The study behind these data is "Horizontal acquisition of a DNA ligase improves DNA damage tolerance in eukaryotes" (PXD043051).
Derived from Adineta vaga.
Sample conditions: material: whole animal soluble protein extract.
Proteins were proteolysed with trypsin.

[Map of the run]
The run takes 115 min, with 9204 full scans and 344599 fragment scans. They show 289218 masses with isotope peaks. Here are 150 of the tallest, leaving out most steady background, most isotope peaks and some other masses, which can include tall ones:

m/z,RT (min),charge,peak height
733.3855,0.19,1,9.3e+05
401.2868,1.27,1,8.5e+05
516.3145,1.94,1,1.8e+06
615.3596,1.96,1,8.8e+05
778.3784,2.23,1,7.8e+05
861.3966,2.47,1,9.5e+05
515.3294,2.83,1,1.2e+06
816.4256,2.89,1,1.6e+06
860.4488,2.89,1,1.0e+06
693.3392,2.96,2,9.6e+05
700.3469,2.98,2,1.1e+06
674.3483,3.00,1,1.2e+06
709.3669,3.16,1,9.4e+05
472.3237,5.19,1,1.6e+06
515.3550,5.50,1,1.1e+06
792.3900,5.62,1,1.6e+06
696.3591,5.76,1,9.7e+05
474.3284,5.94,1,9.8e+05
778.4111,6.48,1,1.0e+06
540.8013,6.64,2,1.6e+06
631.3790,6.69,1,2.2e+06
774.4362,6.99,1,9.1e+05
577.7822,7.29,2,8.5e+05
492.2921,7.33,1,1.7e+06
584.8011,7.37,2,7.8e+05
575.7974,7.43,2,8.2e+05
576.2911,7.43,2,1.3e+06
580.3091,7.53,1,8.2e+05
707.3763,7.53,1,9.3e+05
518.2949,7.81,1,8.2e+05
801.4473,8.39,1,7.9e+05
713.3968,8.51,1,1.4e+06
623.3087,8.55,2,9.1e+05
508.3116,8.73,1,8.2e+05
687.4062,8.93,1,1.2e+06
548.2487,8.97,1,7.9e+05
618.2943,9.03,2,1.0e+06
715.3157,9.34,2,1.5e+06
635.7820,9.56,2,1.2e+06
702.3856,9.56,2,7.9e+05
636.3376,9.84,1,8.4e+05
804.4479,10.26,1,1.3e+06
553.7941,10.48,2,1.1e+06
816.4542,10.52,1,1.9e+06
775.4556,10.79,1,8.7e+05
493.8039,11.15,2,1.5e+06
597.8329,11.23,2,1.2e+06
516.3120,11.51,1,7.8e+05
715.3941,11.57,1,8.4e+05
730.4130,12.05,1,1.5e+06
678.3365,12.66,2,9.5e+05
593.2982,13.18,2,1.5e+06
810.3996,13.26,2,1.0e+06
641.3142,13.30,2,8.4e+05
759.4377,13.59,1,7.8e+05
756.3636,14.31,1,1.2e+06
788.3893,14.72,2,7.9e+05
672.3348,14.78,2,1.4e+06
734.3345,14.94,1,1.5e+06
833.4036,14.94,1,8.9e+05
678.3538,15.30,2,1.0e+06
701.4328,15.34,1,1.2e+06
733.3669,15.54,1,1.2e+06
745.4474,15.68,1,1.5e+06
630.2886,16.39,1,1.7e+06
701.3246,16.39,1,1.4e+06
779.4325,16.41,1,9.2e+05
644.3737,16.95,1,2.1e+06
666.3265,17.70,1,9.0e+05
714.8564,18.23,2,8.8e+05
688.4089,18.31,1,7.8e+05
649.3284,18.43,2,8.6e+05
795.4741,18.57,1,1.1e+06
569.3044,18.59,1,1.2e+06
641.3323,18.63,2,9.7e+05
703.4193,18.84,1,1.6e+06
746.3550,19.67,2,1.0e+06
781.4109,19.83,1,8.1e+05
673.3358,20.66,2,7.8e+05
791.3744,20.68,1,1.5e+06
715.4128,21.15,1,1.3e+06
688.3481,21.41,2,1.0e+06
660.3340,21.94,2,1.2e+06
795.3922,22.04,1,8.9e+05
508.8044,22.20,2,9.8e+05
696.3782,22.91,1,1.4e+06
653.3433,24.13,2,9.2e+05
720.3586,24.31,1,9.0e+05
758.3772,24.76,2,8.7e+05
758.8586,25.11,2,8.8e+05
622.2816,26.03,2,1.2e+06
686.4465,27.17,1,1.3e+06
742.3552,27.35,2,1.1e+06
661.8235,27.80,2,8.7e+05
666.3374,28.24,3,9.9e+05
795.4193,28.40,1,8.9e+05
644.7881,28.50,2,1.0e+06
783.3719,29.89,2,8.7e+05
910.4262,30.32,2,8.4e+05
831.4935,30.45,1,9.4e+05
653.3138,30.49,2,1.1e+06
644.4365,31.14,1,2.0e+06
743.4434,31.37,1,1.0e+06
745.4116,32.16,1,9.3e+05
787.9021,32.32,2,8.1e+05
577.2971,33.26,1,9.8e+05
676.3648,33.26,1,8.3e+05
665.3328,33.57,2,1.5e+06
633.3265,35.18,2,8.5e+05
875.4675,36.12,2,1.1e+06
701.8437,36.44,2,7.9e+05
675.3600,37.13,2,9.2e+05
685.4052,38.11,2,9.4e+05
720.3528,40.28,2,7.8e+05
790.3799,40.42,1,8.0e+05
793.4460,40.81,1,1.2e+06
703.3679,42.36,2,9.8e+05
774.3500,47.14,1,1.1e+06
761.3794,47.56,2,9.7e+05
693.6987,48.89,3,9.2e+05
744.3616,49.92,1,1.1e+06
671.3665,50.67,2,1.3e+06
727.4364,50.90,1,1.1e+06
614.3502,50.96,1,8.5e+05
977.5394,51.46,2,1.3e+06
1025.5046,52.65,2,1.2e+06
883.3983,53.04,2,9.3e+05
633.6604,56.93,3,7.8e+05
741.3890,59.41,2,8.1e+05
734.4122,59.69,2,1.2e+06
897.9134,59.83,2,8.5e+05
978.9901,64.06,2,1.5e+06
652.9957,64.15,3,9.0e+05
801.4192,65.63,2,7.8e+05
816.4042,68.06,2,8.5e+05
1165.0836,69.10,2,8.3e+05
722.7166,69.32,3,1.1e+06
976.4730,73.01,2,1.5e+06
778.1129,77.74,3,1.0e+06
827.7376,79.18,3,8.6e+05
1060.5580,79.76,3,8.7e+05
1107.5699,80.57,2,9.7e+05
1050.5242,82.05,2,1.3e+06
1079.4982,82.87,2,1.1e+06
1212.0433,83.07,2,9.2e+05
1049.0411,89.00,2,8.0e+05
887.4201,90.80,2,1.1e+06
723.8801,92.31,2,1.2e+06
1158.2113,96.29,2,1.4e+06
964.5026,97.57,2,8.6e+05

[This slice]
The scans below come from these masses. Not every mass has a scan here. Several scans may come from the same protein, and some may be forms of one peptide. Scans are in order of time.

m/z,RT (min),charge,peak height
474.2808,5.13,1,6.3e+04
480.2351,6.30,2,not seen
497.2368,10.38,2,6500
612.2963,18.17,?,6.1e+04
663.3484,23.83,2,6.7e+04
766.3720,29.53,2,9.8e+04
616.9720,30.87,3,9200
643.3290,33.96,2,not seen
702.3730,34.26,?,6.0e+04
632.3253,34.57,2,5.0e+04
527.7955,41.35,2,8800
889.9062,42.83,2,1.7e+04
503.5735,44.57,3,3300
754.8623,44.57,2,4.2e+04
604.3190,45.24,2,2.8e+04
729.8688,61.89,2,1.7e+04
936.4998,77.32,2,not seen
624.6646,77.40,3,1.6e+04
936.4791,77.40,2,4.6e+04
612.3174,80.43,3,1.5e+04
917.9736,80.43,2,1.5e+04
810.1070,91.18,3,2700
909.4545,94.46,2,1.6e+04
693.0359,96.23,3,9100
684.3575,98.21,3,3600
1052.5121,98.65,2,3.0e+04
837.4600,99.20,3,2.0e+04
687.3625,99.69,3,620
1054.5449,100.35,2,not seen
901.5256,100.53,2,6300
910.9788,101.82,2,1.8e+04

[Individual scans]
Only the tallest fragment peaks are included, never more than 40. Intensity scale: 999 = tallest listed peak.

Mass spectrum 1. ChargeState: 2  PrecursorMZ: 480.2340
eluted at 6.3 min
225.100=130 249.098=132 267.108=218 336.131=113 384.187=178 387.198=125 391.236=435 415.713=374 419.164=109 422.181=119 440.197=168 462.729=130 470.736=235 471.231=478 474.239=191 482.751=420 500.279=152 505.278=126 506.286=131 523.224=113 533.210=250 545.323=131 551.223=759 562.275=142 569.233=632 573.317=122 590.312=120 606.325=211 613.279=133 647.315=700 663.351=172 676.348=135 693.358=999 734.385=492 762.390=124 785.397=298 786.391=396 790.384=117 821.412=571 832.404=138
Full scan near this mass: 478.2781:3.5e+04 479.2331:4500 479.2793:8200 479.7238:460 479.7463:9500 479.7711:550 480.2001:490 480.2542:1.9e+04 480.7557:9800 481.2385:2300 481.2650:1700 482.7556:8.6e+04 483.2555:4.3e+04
Candidates:
#1 EHSTNPFK, 99%
Protein: Nuclear pore protein (EDS130_LOCUS4221, A0A813S0R5, Adineta ricciae)
Identified fragments:
- int HS, 225.100
- b2-H2O, 249.098
- b2, 267.108
- b3-H2O, 336.131
- y3, 391.236
- y7++, 415.713
- prec-H2O++, 471.231
- y4, 505.278
- b5-H2O, 551.223
- b5, 569.233
- y5, 606.325
- y6, 693.358

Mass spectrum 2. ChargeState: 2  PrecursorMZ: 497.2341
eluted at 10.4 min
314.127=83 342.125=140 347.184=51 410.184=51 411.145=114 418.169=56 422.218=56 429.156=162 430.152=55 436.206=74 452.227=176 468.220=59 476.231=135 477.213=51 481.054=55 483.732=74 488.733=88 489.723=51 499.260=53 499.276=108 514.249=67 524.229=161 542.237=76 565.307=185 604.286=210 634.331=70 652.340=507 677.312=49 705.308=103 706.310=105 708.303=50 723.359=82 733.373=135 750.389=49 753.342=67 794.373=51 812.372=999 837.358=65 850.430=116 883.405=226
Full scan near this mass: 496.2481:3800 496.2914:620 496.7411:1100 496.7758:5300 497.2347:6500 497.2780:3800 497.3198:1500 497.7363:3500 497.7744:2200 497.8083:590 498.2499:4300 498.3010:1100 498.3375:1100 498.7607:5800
Candidates: none found

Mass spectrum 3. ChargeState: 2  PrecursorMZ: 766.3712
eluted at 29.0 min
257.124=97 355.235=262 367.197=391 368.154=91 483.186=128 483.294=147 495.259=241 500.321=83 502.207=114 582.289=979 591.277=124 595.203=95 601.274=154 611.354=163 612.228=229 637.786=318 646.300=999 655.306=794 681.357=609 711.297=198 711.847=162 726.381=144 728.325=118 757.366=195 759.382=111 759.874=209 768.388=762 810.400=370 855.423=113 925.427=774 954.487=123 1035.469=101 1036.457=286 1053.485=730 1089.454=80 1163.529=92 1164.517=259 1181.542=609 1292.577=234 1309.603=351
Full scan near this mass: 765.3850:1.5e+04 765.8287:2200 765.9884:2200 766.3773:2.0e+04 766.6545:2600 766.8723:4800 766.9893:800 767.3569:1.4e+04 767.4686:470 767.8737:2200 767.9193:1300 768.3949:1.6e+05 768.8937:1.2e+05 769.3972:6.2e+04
Candidates:
#1 HSNYVLENNWQK, 45%
Protein: Nuclear pore protein (EDS130_LOCUS4221, A0A813S0R5, Adineta ricciae), if the peptide is right
Identified fragments:
- b4, 502.207
- b5, 601.274
- prec-H2O++, 757.366
- b9-H2O, 1053.485

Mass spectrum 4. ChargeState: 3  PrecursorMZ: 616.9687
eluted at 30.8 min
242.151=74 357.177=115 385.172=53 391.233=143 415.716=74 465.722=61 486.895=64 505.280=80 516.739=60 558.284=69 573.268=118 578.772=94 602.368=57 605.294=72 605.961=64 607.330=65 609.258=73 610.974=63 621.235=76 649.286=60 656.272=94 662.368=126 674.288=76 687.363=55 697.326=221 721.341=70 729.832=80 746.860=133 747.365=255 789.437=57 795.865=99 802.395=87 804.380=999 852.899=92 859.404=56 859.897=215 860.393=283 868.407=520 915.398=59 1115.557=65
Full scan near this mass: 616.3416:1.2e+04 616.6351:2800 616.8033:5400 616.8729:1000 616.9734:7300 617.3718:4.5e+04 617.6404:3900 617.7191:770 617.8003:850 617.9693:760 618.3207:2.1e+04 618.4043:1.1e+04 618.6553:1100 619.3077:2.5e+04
Compared with scan 1, this peptide measures about 889.43 Da heavier. Recurring here: scan 1's y3, y4 and y7++.
Candidates:
#1 IQDVYDREHSTNPFK, 99%
Protein: Nuclear pore protein (EDS130_LOCUS4221, A0A813S0R5, Adineta ricciae)
Identified fragments:
- b2, 242.151
- b3, 357.177
- y3, 391.233
- y7++, 415.716
- y4, 505.280
- y9++, 558.284
- b9++, 578.772
- prec-H2O+++, 610.974
- y11++, 697.326
- b12++, 729.832
- y12++, 746.860
- y13-NH3++, 795.865
- y13++, 804.380
- y14-H2O++, 859.404
- y14-NH3++, 859.897
- y14-NH3++ iso1, 860.393
- y14++, 868.407
- y9, 1115.557

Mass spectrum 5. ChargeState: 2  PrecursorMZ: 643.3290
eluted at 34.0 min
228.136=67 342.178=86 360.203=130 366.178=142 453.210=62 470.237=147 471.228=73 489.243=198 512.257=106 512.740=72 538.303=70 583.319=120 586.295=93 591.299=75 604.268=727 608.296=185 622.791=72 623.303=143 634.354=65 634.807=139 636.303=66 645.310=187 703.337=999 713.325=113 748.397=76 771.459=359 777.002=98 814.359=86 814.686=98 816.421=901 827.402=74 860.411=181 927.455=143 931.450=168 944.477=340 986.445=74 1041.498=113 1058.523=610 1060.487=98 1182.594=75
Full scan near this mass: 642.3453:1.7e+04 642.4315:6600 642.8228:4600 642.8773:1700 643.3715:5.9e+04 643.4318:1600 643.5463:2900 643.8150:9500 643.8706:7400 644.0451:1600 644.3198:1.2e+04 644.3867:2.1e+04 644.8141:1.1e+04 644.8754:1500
Candidates:
#1 NLNQLVDEGQR, 99%
Protein: Nuclear pore protein (EDS130_LOCUS4221, A0A813S0R5, Adineta ricciae)
Identified fragments:
- b2, 228.136
- b3, 342.178
- y3, 360.203
- b4-NH3, 453.210
- b4, 470.237
- y4-H2O, 471.228
- y4, 489.243
- b5, 583.319
- y5, 604.268
- prec-NH3++, 634.807
- y6, 703.337
- y7, 816.421
- y8-NH3, 927.455
- y8, 944.477
- y9-NH3, 1041.498
- y9, 1058.523

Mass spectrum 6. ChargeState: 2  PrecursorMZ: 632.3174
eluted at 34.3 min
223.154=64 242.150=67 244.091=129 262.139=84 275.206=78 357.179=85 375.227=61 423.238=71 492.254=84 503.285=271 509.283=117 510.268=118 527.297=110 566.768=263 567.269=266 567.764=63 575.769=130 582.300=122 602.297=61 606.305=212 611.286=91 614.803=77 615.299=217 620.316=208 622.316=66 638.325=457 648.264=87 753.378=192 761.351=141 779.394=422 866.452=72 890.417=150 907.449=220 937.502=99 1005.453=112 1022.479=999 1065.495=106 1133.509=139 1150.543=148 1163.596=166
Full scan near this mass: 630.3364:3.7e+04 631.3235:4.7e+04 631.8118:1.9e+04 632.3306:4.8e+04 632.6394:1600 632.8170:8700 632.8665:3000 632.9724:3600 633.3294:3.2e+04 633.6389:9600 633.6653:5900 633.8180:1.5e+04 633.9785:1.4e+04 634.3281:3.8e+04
Candidates:
#1 IQDQFEQIDK, 99%
Protein: Nuclear pore protein (EDS130_LOCUS4221, A0A813S0R5, Adineta ricciae)
Identified fragments:
- b2, 242.150
- int QD, 244.091
- y2, 262.139
- b3, 357.179
- y3, 375.227
- y4, 503.285
- y9-H2O++, 566.768
- y9-NH3++, 567.269
- y9++, 575.769
- y5-NH3, 615.299
- b6, 761.351
- y6, 779.394
- y7-NH3, 890.417
- y7, 907.449
- y8-NH3, 1005.453
- y8, 1022.479
- y9-NH3, 1133.509
- y9, 1150.543

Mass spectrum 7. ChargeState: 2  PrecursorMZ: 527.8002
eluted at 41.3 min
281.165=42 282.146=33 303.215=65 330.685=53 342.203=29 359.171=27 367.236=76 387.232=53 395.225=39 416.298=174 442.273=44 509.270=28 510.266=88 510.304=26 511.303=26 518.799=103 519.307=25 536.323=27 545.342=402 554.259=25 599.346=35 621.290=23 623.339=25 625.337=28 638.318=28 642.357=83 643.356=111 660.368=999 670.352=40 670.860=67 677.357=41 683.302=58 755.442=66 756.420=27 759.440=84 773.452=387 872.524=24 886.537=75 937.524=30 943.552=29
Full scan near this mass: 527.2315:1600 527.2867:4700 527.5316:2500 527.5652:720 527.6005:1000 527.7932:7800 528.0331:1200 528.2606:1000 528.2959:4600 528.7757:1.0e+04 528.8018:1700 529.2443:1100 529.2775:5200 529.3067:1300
Candidates:
#1 (pyro)-QGLLDELKR, 99%
Protein: a variant or close relative of Nuclear pore protein (EDS130_LOCUS4221, A0A813S0R5, Adineta ricciae)
Identified fragments:
- b3, 282.146
- y2, 303.215
- y5++, 330.685
- int LLD, 342.203
- a4, 367.236
- y6++, 387.232
- b4, 395.225
- y3, 416.298
- prec-H2O++, 518.799
- y4, 545.342
- b6-H2O, 621.290
- y5-H2O, 642.357
- y5, 660.368
- y6-H2O, 755.442
- y6-NH3, 756.420
- y6, 773.452
- y7, 886.537
- y8, 943.552

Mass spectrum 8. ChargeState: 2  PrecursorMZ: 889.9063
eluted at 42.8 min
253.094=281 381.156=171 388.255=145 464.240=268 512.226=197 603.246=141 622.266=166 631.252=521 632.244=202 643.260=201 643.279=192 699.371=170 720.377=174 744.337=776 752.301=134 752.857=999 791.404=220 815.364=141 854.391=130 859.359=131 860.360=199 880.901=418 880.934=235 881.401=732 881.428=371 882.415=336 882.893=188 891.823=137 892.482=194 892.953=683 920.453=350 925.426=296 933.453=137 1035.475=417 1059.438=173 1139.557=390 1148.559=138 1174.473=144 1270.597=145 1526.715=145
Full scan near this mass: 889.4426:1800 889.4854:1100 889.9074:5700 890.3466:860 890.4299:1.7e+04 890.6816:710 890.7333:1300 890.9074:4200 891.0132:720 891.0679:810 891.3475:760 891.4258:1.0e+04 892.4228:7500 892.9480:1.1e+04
Candidates:
#1 HDQSYLDEANAM(ox)QIK, 99%
Protein: Nuclear pore protein (EDS130_LOCUS4221, A0A813S0R5, Adineta ricciae)
Identified fragments:
- b2, 253.094
- b3, 381.156
- y3, 388.255
- b5, 631.252
- y6, 720.377
- b6, 744.337
- y7, 791.404
- b7, 859.359
- prec-H2O++, 880.901
- prec-NH3++, 881.401
- y8, 920.453
- y9, 1035.475
- b9, 1059.438
- y10, 1148.559
- y13, 1526.715

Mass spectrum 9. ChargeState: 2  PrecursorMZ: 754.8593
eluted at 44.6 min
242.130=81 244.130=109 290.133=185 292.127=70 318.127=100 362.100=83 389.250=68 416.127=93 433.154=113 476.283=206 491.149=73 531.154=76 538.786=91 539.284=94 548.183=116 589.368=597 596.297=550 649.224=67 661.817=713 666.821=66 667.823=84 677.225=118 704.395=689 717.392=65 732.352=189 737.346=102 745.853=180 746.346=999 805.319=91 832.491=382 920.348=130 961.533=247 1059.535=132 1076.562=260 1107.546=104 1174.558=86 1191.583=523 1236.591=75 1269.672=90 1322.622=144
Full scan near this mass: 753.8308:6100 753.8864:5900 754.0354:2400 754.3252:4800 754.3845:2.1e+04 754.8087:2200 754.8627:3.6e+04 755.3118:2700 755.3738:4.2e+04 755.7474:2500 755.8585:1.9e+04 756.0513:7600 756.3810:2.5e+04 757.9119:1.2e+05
Candidates:
#1 WMDKEN(deam)DLSTLR, 99%
Protein: Trehalase (EDS130_LOCUS4615, A0A813SM34, Adineta ricciae)
Identified fragments:
- int DK, 244.130
- a2, 290.133
- b2, 318.127
- y3, 389.250
- b3, 433.154
- y4, 476.283
- y9++, 538.786
- y9++ iso1, 539.284
- y5, 589.368
- y10++, 596.297
- y11++, 661.817
- y6, 704.395
- prec-H2O++, 745.853
- prec-NH3++, 746.346
- b6, 805.319
- b7, 920.348
- y9-NH3, 1059.535
- y9, 1076.562
- y10-NH3, 1174.558
- y10, 1191.583
- y11, 1322.622

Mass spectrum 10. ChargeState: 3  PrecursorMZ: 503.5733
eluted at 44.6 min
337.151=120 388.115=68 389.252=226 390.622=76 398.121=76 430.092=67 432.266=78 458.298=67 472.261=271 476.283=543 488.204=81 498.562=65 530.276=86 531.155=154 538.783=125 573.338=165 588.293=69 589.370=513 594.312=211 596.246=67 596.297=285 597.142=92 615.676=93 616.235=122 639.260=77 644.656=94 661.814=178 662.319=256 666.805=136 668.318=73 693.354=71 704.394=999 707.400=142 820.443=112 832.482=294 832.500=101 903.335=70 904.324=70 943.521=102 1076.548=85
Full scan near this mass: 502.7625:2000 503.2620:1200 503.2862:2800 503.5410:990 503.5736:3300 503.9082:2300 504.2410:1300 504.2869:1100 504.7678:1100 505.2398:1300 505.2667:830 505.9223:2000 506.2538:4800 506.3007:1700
The same neutral mass as scan 9, in a different charge state and at about the same time. Recurring here: that scan's y3, y4, y5, y6, y9, y9++, y10++ and y11++.
Candidates:
#1 WMDKEN(deam)DLSTLR, 95%
Protein: Trehalase (EDS130_LOCUS4615, A0A813SM34, Adineta ricciae)
Identified fragments:
- y3, 389.252
- y4, 476.283
- y9-NH3++, 530.276
- y9++, 538.783
- y5, 589.370
- y10++, 596.297
- y11++, 661.814
- y11++ iso1, 662.319
- y6, 704.394
- y9, 1076.548

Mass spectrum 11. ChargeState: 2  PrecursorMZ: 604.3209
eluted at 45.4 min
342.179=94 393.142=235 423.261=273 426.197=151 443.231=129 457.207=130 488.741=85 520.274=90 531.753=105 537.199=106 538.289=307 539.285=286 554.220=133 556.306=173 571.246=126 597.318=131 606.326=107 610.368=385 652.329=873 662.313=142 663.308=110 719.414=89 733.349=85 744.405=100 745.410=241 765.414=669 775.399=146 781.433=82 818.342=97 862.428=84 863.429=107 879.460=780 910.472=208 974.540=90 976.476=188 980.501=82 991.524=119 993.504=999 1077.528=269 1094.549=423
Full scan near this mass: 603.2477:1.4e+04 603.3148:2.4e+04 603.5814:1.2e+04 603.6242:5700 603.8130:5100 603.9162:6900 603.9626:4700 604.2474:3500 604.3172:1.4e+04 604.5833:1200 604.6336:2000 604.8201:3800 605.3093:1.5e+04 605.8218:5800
Candidates:
#1 LTNNLNDYLK, 99%
Protein: a variant or close relative of Nuclear pore protein (EDS130_LOCUS4221, A0A813S0R5, Adineta ricciae)
Identified fragments:
- int NNL, 342.179
- int NDY, 393.142
- y3, 423.261
- b4-NH3, 426.197
- b4, 443.231
- int NLND, 457.207
- y8-NH3++, 488.741
- y4-H2O, 520.274
- y4, 538.289
- b5-NH3, 539.285
- b5, 556.306
- y5, 652.329
- y6, 765.414
- y7-NH3, 862.428
- y7, 879.460
- y8-NH3, 976.476
- y8, 993.504
- y9-NH3, 1077.528
- y9, 1094.549

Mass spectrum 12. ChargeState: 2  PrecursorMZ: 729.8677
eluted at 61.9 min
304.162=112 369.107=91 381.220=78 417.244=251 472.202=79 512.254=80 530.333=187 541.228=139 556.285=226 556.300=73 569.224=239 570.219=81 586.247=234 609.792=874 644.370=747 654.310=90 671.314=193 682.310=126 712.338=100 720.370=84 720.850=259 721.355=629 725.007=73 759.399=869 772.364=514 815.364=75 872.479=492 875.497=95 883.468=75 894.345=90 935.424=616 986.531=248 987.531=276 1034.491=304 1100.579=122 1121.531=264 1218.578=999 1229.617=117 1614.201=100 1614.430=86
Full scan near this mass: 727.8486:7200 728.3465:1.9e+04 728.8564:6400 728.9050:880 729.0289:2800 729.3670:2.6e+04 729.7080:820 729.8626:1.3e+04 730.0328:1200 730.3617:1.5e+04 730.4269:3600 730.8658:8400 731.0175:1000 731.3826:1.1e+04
Candidates:
#1 LDENDLDNLLER, 90%
Protein: Nuclear pore protein (EDS130_LOCUS4221, A0A813S0R5, Adineta ricciae)
Identified fragments:
- y2, 304.162
- y3, 417.244
- b4, 472.202
- y4, 530.333
- b5-H2O, 569.224
- y5, 644.370
- b6-H2O, 682.310
- prec-H2O++, 720.850
- y6, 759.399
- y7, 872.479

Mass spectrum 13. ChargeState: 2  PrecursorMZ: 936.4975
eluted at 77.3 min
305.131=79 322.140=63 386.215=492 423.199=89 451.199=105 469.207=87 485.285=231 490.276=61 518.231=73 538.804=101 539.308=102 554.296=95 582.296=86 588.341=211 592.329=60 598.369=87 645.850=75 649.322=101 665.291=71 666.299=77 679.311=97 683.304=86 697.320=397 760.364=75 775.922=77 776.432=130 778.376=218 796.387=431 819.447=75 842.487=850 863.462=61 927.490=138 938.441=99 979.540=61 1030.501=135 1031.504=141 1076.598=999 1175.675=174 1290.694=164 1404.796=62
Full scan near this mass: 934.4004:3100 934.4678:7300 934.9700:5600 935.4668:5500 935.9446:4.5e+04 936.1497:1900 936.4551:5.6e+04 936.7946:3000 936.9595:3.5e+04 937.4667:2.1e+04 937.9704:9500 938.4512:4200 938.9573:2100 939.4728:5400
Candidates: unassigned

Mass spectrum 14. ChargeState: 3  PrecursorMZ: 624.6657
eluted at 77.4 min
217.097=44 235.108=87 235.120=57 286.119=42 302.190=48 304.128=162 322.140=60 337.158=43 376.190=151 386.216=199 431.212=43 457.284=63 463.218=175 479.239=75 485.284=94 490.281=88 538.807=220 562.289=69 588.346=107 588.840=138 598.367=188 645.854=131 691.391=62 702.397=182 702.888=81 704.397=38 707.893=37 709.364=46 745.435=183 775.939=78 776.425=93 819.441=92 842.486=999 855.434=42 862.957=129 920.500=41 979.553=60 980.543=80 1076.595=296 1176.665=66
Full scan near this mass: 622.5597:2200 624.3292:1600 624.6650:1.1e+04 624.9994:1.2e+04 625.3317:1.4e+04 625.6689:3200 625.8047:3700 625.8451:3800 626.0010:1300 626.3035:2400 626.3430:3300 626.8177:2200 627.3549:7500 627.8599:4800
Candidates: unassigned

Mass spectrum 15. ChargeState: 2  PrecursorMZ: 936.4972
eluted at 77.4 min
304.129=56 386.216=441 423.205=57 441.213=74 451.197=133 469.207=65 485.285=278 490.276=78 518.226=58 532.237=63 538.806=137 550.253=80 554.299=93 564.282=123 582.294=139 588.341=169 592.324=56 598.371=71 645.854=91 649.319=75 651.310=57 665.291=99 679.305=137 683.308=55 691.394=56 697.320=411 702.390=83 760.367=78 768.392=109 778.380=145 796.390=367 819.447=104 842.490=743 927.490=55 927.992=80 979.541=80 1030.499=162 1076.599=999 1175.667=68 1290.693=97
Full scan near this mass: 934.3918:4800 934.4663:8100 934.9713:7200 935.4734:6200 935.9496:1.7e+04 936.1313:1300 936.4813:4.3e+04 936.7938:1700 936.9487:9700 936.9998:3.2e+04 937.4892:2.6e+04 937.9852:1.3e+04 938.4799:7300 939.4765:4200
Candidates: none found

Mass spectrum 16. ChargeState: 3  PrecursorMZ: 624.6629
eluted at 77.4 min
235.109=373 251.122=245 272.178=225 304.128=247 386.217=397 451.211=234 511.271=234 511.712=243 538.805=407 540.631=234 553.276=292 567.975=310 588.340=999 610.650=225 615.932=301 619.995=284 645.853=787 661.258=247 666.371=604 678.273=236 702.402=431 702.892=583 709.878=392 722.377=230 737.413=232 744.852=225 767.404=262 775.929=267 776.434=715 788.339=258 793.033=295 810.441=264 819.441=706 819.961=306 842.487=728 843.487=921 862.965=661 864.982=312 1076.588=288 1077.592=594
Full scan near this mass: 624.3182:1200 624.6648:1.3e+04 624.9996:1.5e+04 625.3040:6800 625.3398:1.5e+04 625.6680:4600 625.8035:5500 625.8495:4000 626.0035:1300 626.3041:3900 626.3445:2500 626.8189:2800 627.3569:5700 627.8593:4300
Candidates: no reliable match

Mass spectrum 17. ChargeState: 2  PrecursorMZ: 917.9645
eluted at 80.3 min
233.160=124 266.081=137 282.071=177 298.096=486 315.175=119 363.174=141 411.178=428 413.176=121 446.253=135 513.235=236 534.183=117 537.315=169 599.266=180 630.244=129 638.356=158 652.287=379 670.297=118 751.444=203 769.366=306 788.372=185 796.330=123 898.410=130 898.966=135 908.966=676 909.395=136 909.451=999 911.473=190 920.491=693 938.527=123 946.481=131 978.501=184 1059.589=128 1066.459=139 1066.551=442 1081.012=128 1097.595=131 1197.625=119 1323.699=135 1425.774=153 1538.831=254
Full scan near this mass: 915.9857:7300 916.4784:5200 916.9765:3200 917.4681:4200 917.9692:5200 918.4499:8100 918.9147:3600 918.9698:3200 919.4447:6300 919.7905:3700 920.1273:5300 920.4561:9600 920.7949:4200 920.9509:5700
Candidates:
#1 C(cam)HLTSAVEWLTNYIK, 99%
Protein: Nuclear pore protein (EDS130_LOCUS4221, A0A813S0R5, Adineta ricciae)
Identified fragments:
- b2, 298.096
- b3, 411.178
- b5, 599.266
- y5, 638.356
- b6-H2O, 652.287
- b6, 670.297
- y6, 751.444
- b7, 769.366
- b13++, 788.372
- b8, 898.410
- prec-H2O++, 908.966
- prec-NH3++, 909.451
- y7-NH3, 920.491
- b9-H2O, 1066.459
- y8, 1066.551
- y11, 1323.699

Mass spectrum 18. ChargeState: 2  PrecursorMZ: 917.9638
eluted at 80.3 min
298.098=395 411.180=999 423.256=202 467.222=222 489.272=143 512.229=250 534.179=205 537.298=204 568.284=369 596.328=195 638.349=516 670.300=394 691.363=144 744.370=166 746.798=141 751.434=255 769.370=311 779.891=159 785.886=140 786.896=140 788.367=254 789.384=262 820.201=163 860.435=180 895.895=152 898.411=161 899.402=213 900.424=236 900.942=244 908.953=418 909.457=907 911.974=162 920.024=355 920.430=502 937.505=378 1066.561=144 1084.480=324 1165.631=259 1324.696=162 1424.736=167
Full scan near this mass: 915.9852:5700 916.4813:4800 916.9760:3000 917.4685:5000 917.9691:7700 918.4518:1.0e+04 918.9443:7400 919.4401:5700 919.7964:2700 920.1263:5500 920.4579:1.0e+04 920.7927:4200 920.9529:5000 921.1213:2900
The same precursor as scan 17 and at about the same time. Recurring here: that scan's b3, b6, b7, b8, b13++, y5, y6 and y8.
Candidates:
#1 C(cam)HLTSAVEWLTNYIK, 99%
Protein: Nuclear pore protein (EDS130_LOCUS4221, A0A813S0R5, Adineta ricciae)
Identified fragments:
- b2, 298.098
- b3, 411.180
- y3, 423.256
- b4, 512.229
- y4, 537.298
- y5, 638.349
- b6, 670.300
- y6, 751.434
- b7, 769.370
- b13++, 788.367
- b8, 898.411
- prec-H2O++, 908.953
- prec-NH3++, 909.457
- y7, 937.505
- y8, 1066.561
- b9, 1084.480
- y9, 1165.631
- y12, 1424.736

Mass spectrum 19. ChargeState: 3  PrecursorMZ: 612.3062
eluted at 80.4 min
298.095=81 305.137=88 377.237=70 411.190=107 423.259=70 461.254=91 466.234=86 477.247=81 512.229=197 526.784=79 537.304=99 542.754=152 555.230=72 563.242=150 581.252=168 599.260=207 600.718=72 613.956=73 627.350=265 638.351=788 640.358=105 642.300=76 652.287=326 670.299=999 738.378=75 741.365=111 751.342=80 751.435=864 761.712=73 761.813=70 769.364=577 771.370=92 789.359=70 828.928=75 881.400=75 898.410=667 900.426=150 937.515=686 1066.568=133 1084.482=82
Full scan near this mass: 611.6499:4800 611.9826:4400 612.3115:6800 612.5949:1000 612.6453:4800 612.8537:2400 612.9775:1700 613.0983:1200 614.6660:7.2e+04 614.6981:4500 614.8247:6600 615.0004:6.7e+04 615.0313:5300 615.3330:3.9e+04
The same neutral mass as scan 18, in a different charge state and at about the same time. The peaks in common include scan 18's b7, b8, b9, y3, y4, y5, y6 and y7.
Candidates:
#1 C(cam)HLTSAVEWLTNYIK, 90%
Protein: Nuclear pore protein (EDS130_LOCUS4221, A0A813S0R5, Adineta ricciae)
Identified fragments:
- b2, 298.095
- y3, 423.259
- b4, 512.229
- y4, 537.304
- b5-H2O, 581.252
- b5, 599.260
- y5, 638.351
- a6, 642.300
- b6-H2O, 652.287
- b6, 670.299
- y6, 751.435
- b7, 769.364
- b8, 898.410
- y7, 937.515
- b9, 1084.482

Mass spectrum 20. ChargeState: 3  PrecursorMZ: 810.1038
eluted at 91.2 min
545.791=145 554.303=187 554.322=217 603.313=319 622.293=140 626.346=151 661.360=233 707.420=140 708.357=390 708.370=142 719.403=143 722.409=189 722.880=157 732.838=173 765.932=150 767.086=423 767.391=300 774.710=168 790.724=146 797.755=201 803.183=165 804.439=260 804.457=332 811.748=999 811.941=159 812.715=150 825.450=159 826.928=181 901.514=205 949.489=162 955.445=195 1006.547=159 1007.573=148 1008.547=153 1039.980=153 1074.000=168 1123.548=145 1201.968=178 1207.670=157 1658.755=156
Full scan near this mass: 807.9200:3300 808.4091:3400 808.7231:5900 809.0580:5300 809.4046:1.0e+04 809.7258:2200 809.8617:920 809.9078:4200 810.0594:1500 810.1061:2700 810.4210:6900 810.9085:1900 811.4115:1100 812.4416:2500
Candidates:
#1 ILDHLDIDTSVVTANVGLYLEK, 60%
Protein: Nuclear pore protein (EDS130_LOCUS4221, A0A813S0R5, Adineta ricciae), if the peptide is right
Identified fragments:
- y10-NH3++, 545.791
- y10++, 554.303
- b12++, 661.360
- y6, 722.409
- prec-NH3+++, 804.439
- y7-NH3, 804.457
- y9, 1006.547
- b10, 1123.548

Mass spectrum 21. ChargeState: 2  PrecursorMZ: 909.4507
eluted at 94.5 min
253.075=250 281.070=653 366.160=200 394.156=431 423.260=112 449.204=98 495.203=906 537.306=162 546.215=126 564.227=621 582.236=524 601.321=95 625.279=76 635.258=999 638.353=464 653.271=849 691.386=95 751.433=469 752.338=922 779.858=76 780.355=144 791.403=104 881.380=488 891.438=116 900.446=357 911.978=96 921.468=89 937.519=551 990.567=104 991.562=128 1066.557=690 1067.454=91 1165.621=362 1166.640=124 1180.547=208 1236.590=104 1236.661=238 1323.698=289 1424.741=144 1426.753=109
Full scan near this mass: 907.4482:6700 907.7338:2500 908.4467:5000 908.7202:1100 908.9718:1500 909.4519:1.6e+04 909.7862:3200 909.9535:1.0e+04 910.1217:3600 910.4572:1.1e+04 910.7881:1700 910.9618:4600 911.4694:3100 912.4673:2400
Relative to scan 19, the neutral mass is about 17.01 Da lighter. Shared peaks include scan 19's y3, y4, y5, y6 and y7. Shifted by that mass: that scan's b7 to 752.338, b8 to 881.380, b9 to 1067.454.
Candidates:
#1 C(pyrocam)HLTSAVEWLTNYIK, 75%
Protein: Nuclear pore protein (EDS130_LOCUS4221, A0A813S0R5, Adineta ricciae), if the peptide is right
Identified fragments:
- a2, 253.075
- b2, 281.070
- a3, 366.160
- b3, 394.156
- y3, 423.260
- b4, 495.203
- y4, 537.306
- b5-H2O, 564.227
- b5, 582.236
- a6, 625.279
- b6-H2O, 635.258
- y5, 638.353
- b6, 653.271
- y6, 751.433
- b7, 752.338
- b13++, 779.858
- b8, 881.380
- prec-H2O++, 900.446
- y7, 937.519
- y8, 1066.557
- b9, 1067.454
- y9, 1165.621
- b10, 1180.547
- y10, 1236.661
- y11, 1323.698
- y12, 1424.741

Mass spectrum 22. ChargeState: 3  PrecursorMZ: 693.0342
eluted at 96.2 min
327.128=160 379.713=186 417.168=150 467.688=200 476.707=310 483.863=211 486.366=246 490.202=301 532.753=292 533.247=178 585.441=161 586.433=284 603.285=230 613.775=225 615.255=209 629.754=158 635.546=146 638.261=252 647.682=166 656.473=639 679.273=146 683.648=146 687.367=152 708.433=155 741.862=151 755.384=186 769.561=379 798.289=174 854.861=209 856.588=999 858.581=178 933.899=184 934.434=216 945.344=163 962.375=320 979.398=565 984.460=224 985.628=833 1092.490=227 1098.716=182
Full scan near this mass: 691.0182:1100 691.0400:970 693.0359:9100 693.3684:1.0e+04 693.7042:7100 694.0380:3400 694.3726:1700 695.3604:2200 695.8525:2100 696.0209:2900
Candidates:
#1 QKDGENC(cam)FIESLAVLLLK, 90%
Protein: Nuclear pore protein (EDS130_LOCUS4221, A0A813S0R5, Adineta ricciae)
Identified fragments:
- y4, 486.366
- b8++, 490.202
- y5, 585.441
- y6, 656.473
- prec-NH3+++, 687.367
- y7, 769.561
- y8, 856.588
- b8-NH3, 962.375
- b8, 979.398
- y9, 985.628
- b9, 1092.490
- y10, 1098.716

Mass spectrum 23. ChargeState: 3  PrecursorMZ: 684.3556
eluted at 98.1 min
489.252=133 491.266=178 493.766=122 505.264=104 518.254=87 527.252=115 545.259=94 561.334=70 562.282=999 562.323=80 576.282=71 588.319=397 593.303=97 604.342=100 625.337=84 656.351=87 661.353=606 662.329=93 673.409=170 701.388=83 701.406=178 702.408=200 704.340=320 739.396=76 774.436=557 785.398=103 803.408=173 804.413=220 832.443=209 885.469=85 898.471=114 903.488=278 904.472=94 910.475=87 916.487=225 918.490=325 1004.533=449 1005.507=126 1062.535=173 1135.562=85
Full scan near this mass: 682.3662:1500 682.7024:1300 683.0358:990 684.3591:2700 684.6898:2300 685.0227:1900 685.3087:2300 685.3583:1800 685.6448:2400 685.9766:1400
Candidates:
#1 SQPPFFVLMTELLGQTDK, 90%
Protein: a variant or close relative of Trehalase (EDS130_LOCUS4615, A0A813SM34, Adineta ricciae)
Identified fragments:
- int PPFF, 489.252
- int PFFV, 491.266
- y9-H2O++, 493.766
- int PPFFV, 588.319
- y6, 661.353
- int PPFFVL, 701.406
- b6, 704.340
- y13-NH3++, 739.396
- y7, 774.436
- b7-H2O, 785.398
- b7, 803.408
- y8-H2O, 885.469
- b8-H2O, 898.471
- y8, 903.488
- b8, 916.487
- y16++, 918.490
- y9, 1004.533
- y10, 1135.562

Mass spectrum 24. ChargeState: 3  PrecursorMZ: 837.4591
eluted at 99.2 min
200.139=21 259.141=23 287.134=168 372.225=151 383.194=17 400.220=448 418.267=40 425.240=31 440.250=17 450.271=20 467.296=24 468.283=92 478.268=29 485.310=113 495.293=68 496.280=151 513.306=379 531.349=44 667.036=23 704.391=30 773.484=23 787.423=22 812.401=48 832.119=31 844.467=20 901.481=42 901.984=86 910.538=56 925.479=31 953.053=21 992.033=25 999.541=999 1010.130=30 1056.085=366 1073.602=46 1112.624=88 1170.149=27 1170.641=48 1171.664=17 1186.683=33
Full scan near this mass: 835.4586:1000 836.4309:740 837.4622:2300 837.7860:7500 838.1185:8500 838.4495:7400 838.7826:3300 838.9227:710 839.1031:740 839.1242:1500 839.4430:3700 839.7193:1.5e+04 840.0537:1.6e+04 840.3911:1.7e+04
Candidates:
#1 TANILPVDLNC(cam)LLYHLEITLGK, 99%
Protein: a variant or close relative of Trehalase (EDS130_LOCUS4615, A0A813SM34, Adineta ricciae)
Identified fragments:
- a3, 259.141
- b3, 287.134
- a4, 372.225
- b4-NH3, 383.194
- b4, 400.220
- y4, 418.267
- int LPVD, 425.240
- a5, 485.310
- b5-H2O, 495.293
- b5-NH3, 496.280
- b5, 513.306
- y5, 531.349
- y7, 773.484
- y13++, 787.423
- y15++, 901.481
- y15++ iso1, 901.984
- y8, 910.538
- y17++, 999.541
- y18++, 1056.085
- y9, 1073.602
- y19++, 1112.624
- y10, 1186.683

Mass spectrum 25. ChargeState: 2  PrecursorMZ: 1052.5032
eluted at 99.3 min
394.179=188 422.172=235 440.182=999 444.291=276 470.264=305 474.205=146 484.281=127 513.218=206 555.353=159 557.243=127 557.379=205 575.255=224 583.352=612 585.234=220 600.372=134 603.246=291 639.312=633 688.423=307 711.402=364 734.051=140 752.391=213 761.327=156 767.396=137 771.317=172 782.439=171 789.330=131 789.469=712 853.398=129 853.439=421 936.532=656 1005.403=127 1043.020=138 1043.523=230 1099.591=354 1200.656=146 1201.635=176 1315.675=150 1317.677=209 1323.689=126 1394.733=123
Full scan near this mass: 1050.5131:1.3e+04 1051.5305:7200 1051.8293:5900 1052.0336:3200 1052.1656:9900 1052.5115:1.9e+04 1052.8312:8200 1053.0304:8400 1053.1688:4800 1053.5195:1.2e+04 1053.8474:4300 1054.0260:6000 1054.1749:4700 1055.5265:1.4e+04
Candidates:
#1 EFYYWDTYFTMLGLVR, 99%
Protein: Trehalase (EDS130_LOCUS4615, A0A813SM34, Adineta ricciae)
Identified fragments:
- b3-H2O, 422.172
- b3, 440.182
- y4, 444.291
- int FYY, 474.205
- int YYW, 513.218
- y5, 557.379
- a4, 575.255
- b4-H2O, 585.234
- b4, 603.246
- y6, 688.423
- a5, 761.327
- b5-H2O, 771.317
- b5, 789.330
- y7, 789.469
- y8, 936.532
- b7, 1005.403
- y9, 1099.591
- y10, 1200.656
- y11, 1315.675

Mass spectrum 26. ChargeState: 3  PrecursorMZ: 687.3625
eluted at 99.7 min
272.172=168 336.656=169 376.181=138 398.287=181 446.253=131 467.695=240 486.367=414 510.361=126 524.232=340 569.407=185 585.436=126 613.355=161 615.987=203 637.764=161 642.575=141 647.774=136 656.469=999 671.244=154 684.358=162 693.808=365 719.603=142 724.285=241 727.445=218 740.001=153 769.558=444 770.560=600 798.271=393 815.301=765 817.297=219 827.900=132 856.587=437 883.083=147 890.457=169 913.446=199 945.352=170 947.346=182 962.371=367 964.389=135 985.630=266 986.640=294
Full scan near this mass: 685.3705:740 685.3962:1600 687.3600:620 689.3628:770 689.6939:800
Compared with scan 22, this peptide measures about 17.02 Da lighter. The peaks in common include scan 22's y4, y5, y6, y7, y8 and y9. Shifted by that mass: that scan's b8 to 962.371.
Candidates:
#1 (pyro)-QKDGENC(cam)FIESLAVLLLK, 90%
Protein: Nuclear pore protein (EDS130_LOCUS4221, A0A813S0R5, Adineta ricciae)
Identified fragments:
- y4, 486.367
- y5, 585.436
- y6, 656.469
- b12-H2O++, 693.808
- y7, 769.558
- b7-NH3, 798.271
- b7, 815.301
- y8, 856.587
- b8-NH3, 945.352
- b8, 962.371
- y9, 985.630
- y9 iso1, 986.640

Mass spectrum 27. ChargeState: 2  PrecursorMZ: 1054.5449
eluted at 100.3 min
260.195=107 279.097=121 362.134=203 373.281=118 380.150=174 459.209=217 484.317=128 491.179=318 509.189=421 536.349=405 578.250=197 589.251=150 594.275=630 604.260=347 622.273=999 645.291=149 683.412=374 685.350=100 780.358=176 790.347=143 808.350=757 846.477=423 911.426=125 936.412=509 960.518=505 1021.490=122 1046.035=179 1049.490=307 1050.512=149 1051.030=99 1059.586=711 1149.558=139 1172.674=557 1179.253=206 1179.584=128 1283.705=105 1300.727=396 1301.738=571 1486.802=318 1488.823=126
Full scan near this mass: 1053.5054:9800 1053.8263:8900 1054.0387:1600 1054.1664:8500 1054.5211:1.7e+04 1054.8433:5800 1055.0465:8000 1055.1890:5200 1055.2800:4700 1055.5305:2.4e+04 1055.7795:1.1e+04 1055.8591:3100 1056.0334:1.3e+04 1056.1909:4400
Candidates:
#1 YDTELWQIVNYFYLLK, 99%
Protein: Nuclear pore protein (EDS130_LOCUS4221, A0A813S0R5, Adineta ricciae)
Identified fragments:
- y2, 260.195
- b2, 279.097
- b3-H2O, 362.134
- y3, 373.281
- b3, 380.150
- int DTEL, 459.209
- b4-H2O, 491.179
- b4, 509.189
- y4, 536.349
- a5, 594.275
- b5-H2O, 604.260
- b5, 622.273
- y5, 683.412
- a6, 780.358
- b6-H2O, 790.347
- b6, 808.350
- y6, 846.477
- b7, 936.412
- y7, 960.518
- prec-NH3++, 1046.035
- b8, 1049.490
- y8, 1059.586
- y9, 1172.674
- y10-NH3, 1283.705
- y10, 1300.727
- y10 iso1, 1301.738
- y11, 1486.802

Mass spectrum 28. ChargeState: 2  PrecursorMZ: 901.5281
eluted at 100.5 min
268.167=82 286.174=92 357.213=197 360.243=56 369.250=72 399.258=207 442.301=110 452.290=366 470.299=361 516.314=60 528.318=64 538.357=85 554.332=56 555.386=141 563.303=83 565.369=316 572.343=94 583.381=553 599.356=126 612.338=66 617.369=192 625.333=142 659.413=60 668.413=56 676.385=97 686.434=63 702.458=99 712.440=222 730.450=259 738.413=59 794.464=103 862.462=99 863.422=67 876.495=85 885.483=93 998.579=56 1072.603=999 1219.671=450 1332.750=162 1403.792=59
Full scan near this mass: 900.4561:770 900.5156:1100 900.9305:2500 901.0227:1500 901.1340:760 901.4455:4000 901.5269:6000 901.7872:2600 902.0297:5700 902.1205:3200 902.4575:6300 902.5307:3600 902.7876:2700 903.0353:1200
Candidates:
#1 LTLAALFPLWLDISTK, 98%
Protein: a variant or close relative of Trehalase (EDS130_LOCUS4615, A0A813SM34, Adineta ricciae)
Identified fragments:
- int TLA-H2O, 268.167
- int TLA, 286.174
- int TLAA, 357.213
- int LAAL, 369.250
- b4, 399.258
- a5, 442.301
- b5-H2O, 452.290
- b5, 470.299
- a6, 555.386
- y5, 563.303
- b6-H2O, 565.369
- b6, 583.381
- int PLWLD, 625.333
- y6, 676.385
- a7, 702.458
- b7-H2O, 712.440
- b7, 730.450
- int PLWLDI, 738.413
- y14++, 794.464
- y7, 862.462
- y9, 1072.603
- y10, 1219.671
- y11, 1332.750
- y12, 1403.792

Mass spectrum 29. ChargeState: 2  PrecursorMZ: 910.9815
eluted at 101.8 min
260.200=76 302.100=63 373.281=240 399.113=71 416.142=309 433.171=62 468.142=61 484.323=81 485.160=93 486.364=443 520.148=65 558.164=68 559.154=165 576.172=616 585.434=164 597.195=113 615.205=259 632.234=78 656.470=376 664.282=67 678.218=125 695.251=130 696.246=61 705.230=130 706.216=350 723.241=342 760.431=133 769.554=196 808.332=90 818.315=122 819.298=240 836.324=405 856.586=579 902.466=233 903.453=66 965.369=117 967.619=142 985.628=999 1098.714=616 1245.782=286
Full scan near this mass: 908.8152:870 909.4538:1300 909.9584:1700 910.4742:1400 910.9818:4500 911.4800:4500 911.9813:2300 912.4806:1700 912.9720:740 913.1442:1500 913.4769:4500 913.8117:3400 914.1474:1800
Relative to scan 22, this peptide measures about 256.13 Da lighter. Recurring here: that scan's y4, y5, y6, y7, y8, y9 and y10.
Candidates:
#1 DGENC(cam)FIESLAVLLLK, 99%
Protein: Nuclear pore protein (EDS130_LOCUS4221, A0A813S0R5, Adineta ricciae)
Identified fragments:
- y2, 260.200
- b3, 302.100
- y3, 373.281
- b4-NH3, 399.113
- b4, 416.142
- y4, 486.364
- b5-H2O, 558.164
- b5, 576.172
- y5, 585.434
- y6, 656.470
- a6, 695.251
- b6-H2O, 705.230
- b6-NH3, 706.216
- b6, 723.241
- y13++, 760.431
- y7, 769.554
- a7, 808.332
- b7-H2O, 818.315
- b7-NH3, 819.298
- b7, 836.324
- y8, 856.586
- prec-NH3++, 902.466
- b8, 965.369
- y9-H2O, 967.619
- y9, 985.628
- y10, 1098.714
- y11, 1245.782

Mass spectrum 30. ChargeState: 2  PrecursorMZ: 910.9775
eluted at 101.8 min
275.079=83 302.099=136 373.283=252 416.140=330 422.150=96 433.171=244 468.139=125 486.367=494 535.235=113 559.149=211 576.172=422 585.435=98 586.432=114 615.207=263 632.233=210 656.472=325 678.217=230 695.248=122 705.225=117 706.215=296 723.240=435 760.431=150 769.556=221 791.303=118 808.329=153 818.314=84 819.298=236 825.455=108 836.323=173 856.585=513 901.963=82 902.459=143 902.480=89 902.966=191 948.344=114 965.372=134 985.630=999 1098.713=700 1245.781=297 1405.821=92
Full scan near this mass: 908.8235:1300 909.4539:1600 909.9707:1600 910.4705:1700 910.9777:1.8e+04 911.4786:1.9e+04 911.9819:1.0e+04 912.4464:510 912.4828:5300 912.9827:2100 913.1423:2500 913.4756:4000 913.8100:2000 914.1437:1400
The same precursor as scan 29 and at about the same time. Shared peaks include scan 29's y5, y6, y7, y8, y9, y10, y11 and y13++.
Candidates:
#1 DGENC(cam)FIESLAVLLLK, 99%
Protein: Nuclear pore protein (EDS130_LOCUS4221, A0A813S0R5, Adineta ricciae)
Identified fragments:
- int NC(cam), 275.079
- b3, 302.099
- y3, 373.283
- b4, 416.140
- int NC(cam)F, 422.150
- y4, 486.367
- int NC(cam)FI, 535.235
- b5-NH3, 559.149
- b5, 576.172
- y5, 585.435
- y6, 656.472
- a6, 695.248
- b6-H2O, 705.225
- b6-NH3, 706.215
- b6, 723.240
- y13++, 760.431
- y7, 769.556
- a7, 808.329
- b7-H2O, 818.314
- b7-NH3, 819.298
- b7, 836.323
- y8, 856.585
- prec-H2O++, 901.963
- prec-NH3++, 902.459
- prec-NH3++ iso1, 902.966
- b8-NH3, 948.344
- b8, 965.372
- y9, 985.630
- y10, 1098.713
- y11, 1245.781
- y12, 1405.821

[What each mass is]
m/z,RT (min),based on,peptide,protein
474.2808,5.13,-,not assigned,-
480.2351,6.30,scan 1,EHSTNPFK,Nuclear pore protein (A0A813S0R5)
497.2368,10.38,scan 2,not assigned,-
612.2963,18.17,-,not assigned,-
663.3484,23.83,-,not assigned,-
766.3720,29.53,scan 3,HSNYVLENNWQK (only a guess),"Nuclear pore protein (A0A813S0R5), if the peptide is right"
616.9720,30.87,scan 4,IQDVYDREHSTNPFK,Nuclear pore protein (A0A813S0R5)
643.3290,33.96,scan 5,NLNQLVDEGQR,Nuclear pore protein (A0A813S0R5)
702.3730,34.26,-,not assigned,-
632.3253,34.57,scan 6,IQDQFEQIDK,Nuclear pore protein (A0A813S0R5)
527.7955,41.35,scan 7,(pyro)-QGLLDELKR,a variant or close relative of Nuclear pore protein (A0A813S0R5)
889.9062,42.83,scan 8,HDQSYLDEANAM(ox)QIK,Nuclear pore protein (A0A813S0R5)
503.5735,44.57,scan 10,WMDKEN(deam)DLSTLR,Trehalase (A0A813SM34)
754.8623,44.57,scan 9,WMDKEN(deam)DLSTLR,Trehalase (A0A813SM34)
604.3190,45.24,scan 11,LTNNLNDYLK,a variant or close relative of Nuclear pore protein (A0A813S0R5)
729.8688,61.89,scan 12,LDENDLDNLLER,Nuclear pore protein (A0A813S0R5)
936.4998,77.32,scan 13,not assigned,-
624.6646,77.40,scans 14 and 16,not assigned,-
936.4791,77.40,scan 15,not assigned,-
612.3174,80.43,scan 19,C(cam)HLTSAVEWLTNYIK,Nuclear pore protein (A0A813S0R5)
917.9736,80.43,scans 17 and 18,C(cam)HLTSAVEWLTNYIK,Nuclear pore protein (A0A813S0R5)
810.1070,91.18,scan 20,ILDHLDIDTSVVTANVGLYLEK (uncertain),"Nuclear pore protein (A0A813S0R5), if the peptide is right"
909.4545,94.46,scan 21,C(pyrocam)HLTSAVEWLTNYIK (uncertain),"Nuclear pore protein (A0A813S0R5), if the peptide is right"
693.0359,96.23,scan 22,QKDGENC(cam)FIESLAVLLLK,Nuclear pore protein (A0A813S0R5)
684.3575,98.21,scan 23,SQPPFFVLMTELLGQTDK,a variant or close relative of Trehalase (A0A813SM34)
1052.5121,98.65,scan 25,EFYYWDTYFTMLGLVR,Trehalase (A0A813SM34)
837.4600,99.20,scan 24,TANILPVDLNC(cam)LLYHLEITLGK,a variant or close relative of Trehalase (A0A813SM34)
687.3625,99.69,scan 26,(pyro)-QKDGENC(cam)FIESLAVLLLK,Nuclear pore protein (A0A813S0R5)
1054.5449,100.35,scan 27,YDTELWQIVNYFYLLK,Nuclear pore protein (A0A813S0R5)
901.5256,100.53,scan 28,LTLAALFPLWLDISTK,a variant or close relative of Trehalase (A0A813SM34)
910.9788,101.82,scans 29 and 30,DGENC(cam)FIESLAVLLLK,Nuclear pore protein (A0A813S0R5)

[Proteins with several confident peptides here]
- Scans 1, 4, 5, 6, 7, 8, 11, 12, 17, 18, 19, 22, 26, 27, 29 and 30: 12 peptides of Nuclear pore protein (EDS130_LOCUS4221, A0A813S0R5, Adineta ricciae) or of its close relatives. Scans 3, 20 and 21 may belong here too.
- Scans 9, 10, 23, 24, 25 and 28: 5 peptides of Trehalase (EDS130_LOCUS4615, A0A813SM34, Adineta ricciae) or of its close relatives.